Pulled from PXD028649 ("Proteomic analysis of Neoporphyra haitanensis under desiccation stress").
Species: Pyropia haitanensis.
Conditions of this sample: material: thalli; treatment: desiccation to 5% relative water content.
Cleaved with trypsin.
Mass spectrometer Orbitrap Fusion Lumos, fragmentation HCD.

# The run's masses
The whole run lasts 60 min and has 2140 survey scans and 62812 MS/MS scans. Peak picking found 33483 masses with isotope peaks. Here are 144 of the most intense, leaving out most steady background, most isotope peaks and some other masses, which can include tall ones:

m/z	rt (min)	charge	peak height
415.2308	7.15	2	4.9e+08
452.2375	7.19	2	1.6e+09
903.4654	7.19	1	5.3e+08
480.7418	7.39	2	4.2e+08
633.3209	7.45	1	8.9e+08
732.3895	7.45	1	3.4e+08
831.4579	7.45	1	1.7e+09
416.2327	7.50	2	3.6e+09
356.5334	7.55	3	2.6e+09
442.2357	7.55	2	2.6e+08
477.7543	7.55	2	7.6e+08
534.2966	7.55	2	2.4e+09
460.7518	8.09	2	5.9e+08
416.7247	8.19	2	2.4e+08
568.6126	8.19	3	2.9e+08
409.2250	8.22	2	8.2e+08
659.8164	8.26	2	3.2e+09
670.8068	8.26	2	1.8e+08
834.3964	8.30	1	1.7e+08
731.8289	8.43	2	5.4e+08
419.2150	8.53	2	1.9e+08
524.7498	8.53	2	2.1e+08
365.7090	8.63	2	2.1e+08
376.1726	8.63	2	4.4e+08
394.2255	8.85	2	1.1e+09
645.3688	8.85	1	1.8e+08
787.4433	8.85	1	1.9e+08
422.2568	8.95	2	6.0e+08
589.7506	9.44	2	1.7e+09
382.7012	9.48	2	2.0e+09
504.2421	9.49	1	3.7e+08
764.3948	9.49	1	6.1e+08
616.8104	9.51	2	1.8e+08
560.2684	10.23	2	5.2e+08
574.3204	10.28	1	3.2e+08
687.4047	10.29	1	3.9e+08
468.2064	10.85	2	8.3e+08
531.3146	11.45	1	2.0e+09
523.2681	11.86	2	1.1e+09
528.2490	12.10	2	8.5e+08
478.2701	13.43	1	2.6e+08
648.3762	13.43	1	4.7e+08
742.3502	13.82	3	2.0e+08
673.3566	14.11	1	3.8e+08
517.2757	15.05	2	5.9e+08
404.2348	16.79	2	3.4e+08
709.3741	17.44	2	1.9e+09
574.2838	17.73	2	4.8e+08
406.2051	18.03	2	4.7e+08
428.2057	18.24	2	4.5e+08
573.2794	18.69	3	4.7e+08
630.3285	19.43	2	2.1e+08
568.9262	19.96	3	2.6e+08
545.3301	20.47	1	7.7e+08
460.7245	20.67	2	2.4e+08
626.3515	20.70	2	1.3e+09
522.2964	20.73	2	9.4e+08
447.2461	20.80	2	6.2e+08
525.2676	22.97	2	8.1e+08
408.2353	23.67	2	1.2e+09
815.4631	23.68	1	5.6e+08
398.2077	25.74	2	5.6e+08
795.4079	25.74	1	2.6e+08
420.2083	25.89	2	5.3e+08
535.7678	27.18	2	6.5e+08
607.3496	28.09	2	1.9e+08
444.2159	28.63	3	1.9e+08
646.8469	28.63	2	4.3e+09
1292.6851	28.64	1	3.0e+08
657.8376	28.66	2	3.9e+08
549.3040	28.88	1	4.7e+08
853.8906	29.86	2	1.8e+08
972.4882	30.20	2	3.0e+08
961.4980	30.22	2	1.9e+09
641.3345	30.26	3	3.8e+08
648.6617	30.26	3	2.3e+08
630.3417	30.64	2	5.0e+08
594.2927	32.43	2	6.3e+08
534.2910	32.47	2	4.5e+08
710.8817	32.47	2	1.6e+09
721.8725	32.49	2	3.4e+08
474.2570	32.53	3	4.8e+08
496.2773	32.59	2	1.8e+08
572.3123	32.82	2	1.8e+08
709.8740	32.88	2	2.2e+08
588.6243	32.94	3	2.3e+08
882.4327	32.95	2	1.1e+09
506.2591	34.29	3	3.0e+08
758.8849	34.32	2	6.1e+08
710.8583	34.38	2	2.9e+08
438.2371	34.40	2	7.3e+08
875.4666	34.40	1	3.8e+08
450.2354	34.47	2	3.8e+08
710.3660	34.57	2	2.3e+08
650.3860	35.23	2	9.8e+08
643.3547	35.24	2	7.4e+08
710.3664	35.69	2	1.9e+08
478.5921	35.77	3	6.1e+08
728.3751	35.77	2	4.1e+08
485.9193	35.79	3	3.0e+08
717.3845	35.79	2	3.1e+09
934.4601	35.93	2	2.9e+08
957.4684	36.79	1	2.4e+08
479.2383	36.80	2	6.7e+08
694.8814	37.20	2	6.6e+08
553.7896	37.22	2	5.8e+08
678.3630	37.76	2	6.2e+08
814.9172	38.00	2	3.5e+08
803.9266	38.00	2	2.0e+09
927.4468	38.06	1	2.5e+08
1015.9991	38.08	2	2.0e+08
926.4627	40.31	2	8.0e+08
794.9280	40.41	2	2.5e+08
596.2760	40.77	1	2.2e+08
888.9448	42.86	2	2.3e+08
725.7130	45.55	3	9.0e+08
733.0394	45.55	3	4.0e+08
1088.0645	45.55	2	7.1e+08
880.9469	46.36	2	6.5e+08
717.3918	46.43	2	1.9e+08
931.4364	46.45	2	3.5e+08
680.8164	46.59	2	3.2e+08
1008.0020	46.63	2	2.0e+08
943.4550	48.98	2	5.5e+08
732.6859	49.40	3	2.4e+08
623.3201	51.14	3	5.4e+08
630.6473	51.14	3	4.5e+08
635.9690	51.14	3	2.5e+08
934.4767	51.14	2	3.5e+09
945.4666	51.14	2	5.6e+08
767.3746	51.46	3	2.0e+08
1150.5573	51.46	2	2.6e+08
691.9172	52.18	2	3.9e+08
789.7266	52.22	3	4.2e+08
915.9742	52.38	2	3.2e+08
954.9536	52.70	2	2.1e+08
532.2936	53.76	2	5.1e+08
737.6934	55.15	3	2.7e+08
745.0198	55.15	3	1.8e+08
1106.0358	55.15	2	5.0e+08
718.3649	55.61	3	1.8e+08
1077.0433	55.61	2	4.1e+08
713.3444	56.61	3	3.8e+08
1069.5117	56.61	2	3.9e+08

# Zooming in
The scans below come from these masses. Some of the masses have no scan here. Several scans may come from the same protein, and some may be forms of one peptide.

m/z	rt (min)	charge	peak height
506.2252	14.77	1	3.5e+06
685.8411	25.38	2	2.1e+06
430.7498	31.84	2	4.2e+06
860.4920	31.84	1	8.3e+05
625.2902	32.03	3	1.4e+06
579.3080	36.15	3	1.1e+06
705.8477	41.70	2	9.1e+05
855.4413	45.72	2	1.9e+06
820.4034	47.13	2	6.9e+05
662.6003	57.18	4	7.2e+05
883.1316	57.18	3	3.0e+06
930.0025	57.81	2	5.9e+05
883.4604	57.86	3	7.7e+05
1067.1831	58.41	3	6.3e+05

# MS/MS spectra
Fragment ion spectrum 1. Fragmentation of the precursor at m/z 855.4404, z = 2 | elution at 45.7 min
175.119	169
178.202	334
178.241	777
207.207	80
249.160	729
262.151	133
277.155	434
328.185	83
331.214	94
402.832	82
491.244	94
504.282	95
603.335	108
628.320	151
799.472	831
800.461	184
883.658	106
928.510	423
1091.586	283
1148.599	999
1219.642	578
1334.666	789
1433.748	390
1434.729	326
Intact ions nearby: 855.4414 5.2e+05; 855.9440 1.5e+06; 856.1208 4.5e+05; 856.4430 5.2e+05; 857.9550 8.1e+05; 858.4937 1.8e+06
Best hit: YLVDAGYEPVVLESR
Match probability: 99%
Competing matches: -
From: Uncharacterized protein (I4F81_012550, A0ACC3CJL6, Pyropia yezoensis)
Peaks accounted for: 175.119: y1, 249.160: a2, 262.151: y2, 277.155: b2, 491.244: b4, 504.282: y4, 603.335: y5, 799.472: y7, 928.510: y8, 1091.586: y9, 1148.599: y10, 1219.642: y11, 1334.666: y12, 1433.748: y13

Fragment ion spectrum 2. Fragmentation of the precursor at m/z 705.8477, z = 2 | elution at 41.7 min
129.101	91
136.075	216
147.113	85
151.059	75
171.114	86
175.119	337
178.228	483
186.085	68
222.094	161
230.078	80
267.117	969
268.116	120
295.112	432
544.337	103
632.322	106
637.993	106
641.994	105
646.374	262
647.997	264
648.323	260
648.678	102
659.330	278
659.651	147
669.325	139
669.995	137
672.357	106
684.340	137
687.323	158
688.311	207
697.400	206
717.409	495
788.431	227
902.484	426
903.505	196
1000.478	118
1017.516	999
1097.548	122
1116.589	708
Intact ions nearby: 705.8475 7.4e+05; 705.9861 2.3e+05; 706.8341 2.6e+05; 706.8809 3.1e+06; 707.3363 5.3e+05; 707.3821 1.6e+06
Best hit: MYVDNAAMQLVR
Match probability: 99%
Competing matches: -
From: Uncharacterized protein (I4F81_007017, A0ACC3C419, Pyropia yezoensis)
Peaks accounted for: 136.075: Imm-Y, 175.119: y1, 230.078: DN internal, 267.117: a2, 295.112: b2, 646.374: y5, 717.409: y6, 788.431: y7, 902.484: y8, 1000.478: y9-NH3, 1017.516: y9, 1116.589: y10

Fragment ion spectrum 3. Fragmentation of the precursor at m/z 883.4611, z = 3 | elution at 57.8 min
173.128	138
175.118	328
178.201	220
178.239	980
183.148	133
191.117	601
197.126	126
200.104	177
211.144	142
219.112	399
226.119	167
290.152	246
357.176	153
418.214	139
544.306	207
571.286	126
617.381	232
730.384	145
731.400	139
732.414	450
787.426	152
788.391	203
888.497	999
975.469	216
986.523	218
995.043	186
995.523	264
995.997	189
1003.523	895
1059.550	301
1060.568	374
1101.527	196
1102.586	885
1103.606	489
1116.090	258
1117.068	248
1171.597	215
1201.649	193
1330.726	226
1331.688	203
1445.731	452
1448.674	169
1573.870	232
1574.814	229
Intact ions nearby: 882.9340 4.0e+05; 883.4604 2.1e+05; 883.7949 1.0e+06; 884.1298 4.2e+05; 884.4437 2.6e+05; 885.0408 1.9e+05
Best hit: AFAQLEGASSLKDEVVN[+0.9840]GVDLMVVR
Match probability: 99%
Competing matches: -
From: Uncharacterized protein (I4F81_007017, A0ACC3C419, Pyropia yezoensis)
Peaks accounted for: 175.118: y1, 191.117: a2, 200.104: AQ internal, 219.112: b2, 290.152: b3, 418.214: b4, 617.381: y5, 732.414: y6, 787.426: y14^2+, 788.391: b8, 888.497: y8, 986.523: y19-NH3^2+, 1003.523: y9, 1059.550: y20^2+, 1102.586: y10, 1116.090: y21^2+, 1171.597: y22-NH3^2+, 1201.649: y11, 1330.726: y12, 1445.731: y13

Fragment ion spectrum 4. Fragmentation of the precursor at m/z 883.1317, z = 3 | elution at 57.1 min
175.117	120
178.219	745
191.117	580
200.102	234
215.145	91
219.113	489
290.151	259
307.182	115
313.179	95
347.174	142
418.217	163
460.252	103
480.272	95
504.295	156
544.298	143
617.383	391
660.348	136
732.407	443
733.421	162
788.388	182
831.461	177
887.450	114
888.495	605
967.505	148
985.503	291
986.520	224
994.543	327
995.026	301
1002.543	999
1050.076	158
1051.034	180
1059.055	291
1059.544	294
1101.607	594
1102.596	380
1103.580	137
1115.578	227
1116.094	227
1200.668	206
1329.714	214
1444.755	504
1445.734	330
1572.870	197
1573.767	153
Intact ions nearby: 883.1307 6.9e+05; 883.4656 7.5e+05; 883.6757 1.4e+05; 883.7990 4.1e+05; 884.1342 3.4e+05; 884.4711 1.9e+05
Against scan 3, the neutral mass is about 0.99 Da lighter. Recurring here: that scan's b2, b3, b8, y1, y5, y6 and y8. Moved by the same mass: scan 3's y9 to 1002.543, y10 to 1101.607, y11 to 1200.668, y12 to 1329.714, y13 to 1444.755.
Best hit: AFAQLEGASSLKDEVVNGVDLMVVR
Match probability: 99%
Competing matches: -
From: Uncharacterized protein (I4F81_007017, A0ACC3C419, Pyropia yezoensis)
Peaks accounted for: 175.117: y1, 191.117: a2, 200.102: AQ internal, 219.113: b2, 290.151: b3, 347.174: FAQ internal, 460.252: FAQL internal, 504.295: y4, 617.383: y5, 660.348: b6, 732.407: y6, 788.388: b8, 831.461: y7, 888.495: y8, 985.503: y9-NH3, 994.543: y19^2+, 1002.543: y9, 1059.055: y20^2+, 1101.607: y10, 1115.578: y21^2+, 1200.668: y11, 1329.714: y12, 1444.755: y13, 1572.870: y14

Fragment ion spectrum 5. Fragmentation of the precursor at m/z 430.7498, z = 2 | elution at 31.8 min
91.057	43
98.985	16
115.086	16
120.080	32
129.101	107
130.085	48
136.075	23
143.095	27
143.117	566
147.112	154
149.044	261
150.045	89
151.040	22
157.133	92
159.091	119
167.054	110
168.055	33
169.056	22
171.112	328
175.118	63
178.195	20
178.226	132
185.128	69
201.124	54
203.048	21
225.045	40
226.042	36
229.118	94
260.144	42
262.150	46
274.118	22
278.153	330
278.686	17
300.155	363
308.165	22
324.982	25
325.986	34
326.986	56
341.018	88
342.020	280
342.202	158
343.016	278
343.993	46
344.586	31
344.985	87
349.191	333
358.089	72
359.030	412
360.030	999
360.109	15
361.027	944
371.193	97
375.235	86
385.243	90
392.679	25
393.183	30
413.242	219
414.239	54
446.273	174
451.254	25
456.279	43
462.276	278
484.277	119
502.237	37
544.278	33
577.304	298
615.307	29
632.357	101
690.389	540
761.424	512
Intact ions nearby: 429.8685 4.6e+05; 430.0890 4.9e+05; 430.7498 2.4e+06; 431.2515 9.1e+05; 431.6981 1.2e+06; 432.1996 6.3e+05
Best hit: VALDIAMK
Match probability: 99%
Competing matches: -
From: Uncharacterized protein (I4F81_007017, A0ACC3C419, Pyropia yezoensis)
Peaks accounted for: 129.101: y1-H2O, 130.085: y1-NH3, 143.117: a2, 147.112: y1, 171.112: b2, 260.144: y2-H2O, 278.153: y2, 300.155: ALD internal, 342.202: LDI internal, 349.191: y3, 413.242: ALDI internal, 462.276: y4, 577.304: y5, 690.389: y6, 761.424: y7

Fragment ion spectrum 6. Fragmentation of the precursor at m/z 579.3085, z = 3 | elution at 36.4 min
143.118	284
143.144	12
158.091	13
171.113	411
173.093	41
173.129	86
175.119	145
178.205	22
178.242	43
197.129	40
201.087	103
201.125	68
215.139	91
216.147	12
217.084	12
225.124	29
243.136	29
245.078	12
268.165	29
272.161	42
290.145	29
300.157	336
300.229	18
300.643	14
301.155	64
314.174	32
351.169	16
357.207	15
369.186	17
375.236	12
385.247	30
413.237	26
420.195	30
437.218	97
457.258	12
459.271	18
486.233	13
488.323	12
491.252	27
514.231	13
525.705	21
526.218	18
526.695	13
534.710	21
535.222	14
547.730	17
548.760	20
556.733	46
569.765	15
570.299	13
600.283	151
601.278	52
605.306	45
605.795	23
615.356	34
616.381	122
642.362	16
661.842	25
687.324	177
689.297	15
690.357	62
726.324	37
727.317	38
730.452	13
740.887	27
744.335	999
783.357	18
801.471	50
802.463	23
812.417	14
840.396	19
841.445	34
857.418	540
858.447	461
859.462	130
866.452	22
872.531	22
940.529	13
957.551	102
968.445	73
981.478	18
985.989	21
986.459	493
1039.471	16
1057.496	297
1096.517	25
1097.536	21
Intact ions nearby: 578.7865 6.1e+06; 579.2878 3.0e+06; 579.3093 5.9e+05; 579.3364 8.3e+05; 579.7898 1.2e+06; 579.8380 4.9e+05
Best hit: AALTGLLDDGGHGVAAAAR
Match probability: 90%
Competing matches: -
From: Uncharacterized protein (I4F81_004621, A0ACC3BVY2, Pyropia yezoensis)
Peaks accounted for: 158.091: y1-NH3, 175.119: y1, 357.207: b4, 459.271: y5, 491.252: y11^2+, 548.760: y12^2+, 605.306: y13^2+, 615.356: y7, 661.842: y14^2+, 690.357: y15^2+, 740.887: y16^2+, 866.452: y10, 981.478: y11, 1096.517: y12

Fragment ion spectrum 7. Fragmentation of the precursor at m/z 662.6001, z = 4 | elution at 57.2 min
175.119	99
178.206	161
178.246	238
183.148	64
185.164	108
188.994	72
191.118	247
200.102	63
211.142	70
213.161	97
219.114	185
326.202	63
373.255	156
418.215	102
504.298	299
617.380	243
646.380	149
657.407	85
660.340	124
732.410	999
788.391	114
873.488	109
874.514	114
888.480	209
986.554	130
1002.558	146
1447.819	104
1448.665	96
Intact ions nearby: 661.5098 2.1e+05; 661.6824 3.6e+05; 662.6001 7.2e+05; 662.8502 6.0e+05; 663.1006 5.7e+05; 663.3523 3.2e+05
Same neutral mass as scan 4, in a different charge state and at about the same time. Recurring here: scan 4's b6, b8, y1, y4, y5, y6, y8 and y9.
Best hit: AFAQLEGASSLKDEVVNGVDLMVVR
Match probability: 90%
Competing matches: -
From: Uncharacterized protein (I4F81_007017, A0ACC3C419, Pyropia yezoensis)
Peaks accounted for: 175.119: y1, 191.118: a2, 200.102: AQ internal, 219.114: b2, 373.255: y3, 418.215: b4, 504.298: y4, 617.380: y5, 660.340: b6, 732.410: y6, 788.391: b8, 888.480: y8, 1002.558: y9

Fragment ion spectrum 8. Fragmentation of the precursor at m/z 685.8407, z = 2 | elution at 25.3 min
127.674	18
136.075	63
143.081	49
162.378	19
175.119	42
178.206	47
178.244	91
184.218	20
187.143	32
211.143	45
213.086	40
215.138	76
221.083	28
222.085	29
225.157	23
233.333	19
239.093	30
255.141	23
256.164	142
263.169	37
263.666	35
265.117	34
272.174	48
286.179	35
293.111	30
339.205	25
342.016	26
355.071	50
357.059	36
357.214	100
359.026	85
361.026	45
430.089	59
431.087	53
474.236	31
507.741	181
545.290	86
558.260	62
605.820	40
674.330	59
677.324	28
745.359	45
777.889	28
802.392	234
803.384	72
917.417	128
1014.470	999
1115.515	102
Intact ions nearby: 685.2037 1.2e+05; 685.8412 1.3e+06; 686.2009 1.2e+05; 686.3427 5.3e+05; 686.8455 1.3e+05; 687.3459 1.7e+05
Best hit: AALTPDGAEAMAPR
Match probability: 99%
Competing matches: -
From: Uncharacterized protein (I4F81_004621, A0ACC3BVY2, Pyropia yezoensis)
Peaks accounted for: 143.081: b2, 175.119: y1, 187.143: LT-CO internal, 213.086: PD internal, 215.138: LT internal, 255.141: y2-NH3, 256.164: b3, 272.174: y2, 286.179: ALT internal, 339.205: b4-H2O, 357.214: b4, 507.741: y10^2+, 545.290: y5, 558.260: y11^2+, 674.330: y6, 677.324: prec-NH3^2+, 745.359: y7, 802.392: y8, 917.417: y9, 1014.470: y10, 1115.515: y11

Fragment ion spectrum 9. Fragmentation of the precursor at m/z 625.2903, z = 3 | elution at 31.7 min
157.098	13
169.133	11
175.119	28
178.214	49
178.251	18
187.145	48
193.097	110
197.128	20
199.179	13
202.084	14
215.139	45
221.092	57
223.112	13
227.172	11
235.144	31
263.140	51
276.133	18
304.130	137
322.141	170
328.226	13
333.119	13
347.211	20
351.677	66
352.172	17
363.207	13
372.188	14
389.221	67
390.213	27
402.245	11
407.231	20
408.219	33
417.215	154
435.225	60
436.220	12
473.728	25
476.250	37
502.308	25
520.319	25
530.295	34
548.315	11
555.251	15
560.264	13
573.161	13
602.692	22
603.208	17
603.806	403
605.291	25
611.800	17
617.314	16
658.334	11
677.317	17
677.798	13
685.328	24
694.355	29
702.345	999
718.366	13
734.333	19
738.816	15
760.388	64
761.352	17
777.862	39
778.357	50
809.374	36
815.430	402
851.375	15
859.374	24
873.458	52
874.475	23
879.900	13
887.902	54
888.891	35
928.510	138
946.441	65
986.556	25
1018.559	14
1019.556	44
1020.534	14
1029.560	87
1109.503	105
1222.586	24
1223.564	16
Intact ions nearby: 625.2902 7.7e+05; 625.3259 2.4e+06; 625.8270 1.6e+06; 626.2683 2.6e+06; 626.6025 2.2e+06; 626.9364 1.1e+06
Best hit: unidentified

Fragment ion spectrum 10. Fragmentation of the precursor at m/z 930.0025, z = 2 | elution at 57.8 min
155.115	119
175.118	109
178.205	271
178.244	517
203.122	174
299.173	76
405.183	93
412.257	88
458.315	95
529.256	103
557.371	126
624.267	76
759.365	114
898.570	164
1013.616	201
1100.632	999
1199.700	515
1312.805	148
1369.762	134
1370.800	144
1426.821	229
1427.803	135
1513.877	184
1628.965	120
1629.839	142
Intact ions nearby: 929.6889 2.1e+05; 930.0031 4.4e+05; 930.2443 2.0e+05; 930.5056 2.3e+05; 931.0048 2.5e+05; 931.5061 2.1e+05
Best hit: VMDSGGLVSDEIVVGLIR
Match probability: 99%
Competing matches: -
From: Uncharacterized protein (I4F81_004561, A0ACC3BVR3, Pyropia yezoensis)
Peaks accounted for: 175.118: y1, 203.122: a2, 458.315: y4, 557.371: y5, 759.365: b8, 898.570: y8, 1013.616: y9, 1100.632: y10, 1199.700: y11, 1312.805: y12, 1426.821: y14, 1513.877: y15

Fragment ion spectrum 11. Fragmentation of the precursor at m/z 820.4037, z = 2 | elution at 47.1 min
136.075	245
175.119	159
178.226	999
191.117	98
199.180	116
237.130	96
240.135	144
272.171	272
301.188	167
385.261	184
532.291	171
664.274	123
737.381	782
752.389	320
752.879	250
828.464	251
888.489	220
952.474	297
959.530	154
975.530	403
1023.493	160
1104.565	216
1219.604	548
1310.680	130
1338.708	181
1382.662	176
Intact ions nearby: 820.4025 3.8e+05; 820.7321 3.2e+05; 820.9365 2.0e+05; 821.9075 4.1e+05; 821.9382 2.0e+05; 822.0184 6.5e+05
Best hit: VGTYDEFTDNILPR
Match probability: 99%
Competing matches: -
From: Uncharacterized protein (I4F81_005674, A0ACC3BZK8, Pyropia yezoensis)
Peaks accounted for: 136.075: Imm-Y, 175.119: y1, 240.135: b3-H2O, 272.171: y2, 385.261: y3, 828.464: y7, 975.530: y8, 1104.565: y9, 1219.604: y10, 1382.662: y11

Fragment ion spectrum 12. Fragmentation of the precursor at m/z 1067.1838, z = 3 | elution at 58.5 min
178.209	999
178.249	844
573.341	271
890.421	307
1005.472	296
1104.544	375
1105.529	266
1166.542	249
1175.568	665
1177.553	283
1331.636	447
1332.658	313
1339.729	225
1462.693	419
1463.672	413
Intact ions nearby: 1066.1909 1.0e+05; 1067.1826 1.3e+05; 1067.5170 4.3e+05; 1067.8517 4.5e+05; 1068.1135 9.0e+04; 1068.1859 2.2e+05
Best hit: SSAAAALGHLADTDSAGQLMGVAVDDSDWLVR
Match probability: 90%
Competing matches: -
From: Uncharacterized protein (I4F81_004621, A0ACC3BVY2, Pyropia yezoensis)
Peaks accounted for: 573.341: y4, 890.421: y7, 1005.472: y8, 1104.544: y9, 1175.568: y10, 1331.636: y12, 1462.693: y13, 1463.672: b30^2+

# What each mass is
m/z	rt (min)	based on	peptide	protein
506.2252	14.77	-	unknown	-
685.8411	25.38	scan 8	AALTPDGAEAMAPR	Uncharacterized protein (A0ACC3BVY2)
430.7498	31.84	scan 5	VALDIAMK	Uncharacterized protein (A0ACC3C419)
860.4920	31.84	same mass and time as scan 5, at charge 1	VALDIAMK	Uncharacterized protein (A0ACC3C419)
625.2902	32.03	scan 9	unknown	-
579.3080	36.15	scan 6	AALTGLLDDGGHGVAAAAR	Uncharacterized protein (A0ACC3BVY2)
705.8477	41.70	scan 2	MYVDNAAMQLVR	Uncharacterized protein (A0ACC3C419)
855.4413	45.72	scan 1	YLVDAGYEPVVLESR	Uncharacterized protein (A0ACC3CJL6)
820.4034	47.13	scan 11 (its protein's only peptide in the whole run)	VGTYDEFTDNILPR	Uncharacterized protein (A0ACC3BZK8) (rests on one peptide)
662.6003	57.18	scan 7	AFAQLEGASSLKDEVVNGVDLMVVR	Uncharacterized protein (A0ACC3C419)
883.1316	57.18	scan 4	AFAQLEGASSLKDEVVNGVDLMVVR	Uncharacterized protein (A0ACC3C419)
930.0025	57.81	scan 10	VMDSGGLVSDEIVVGLIR	Uncharacterized protein (A0ACC3BVR3)
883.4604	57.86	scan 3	AFAQLEGASSLKDEVVN[+0.9840]GVDLMVVR	Uncharacterized protein (A0ACC3C419)
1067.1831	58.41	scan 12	SSAAAALGHLADTDSAGQLMGVAVDDSDWLVR	Uncharacterized protein (A0ACC3BVY2)

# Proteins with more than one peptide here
- Scans 2, 3, 4, 5 and 7: 3 peptides of Uncharacterized protein (I4F81_007017, A0ACC3C419, Pyropia yezoensis). These scans cover residues 188-212, 254-261 and 300-311 of its 442 residues.
- Scans 6, 8 and 12: 3 peptides of Uncharacterized protein (I4F81_004621, A0ACC3BVY2, Pyropia yezoensis). These scans cover residues 32-45, 157-188 and 281-299 of its 326 residues.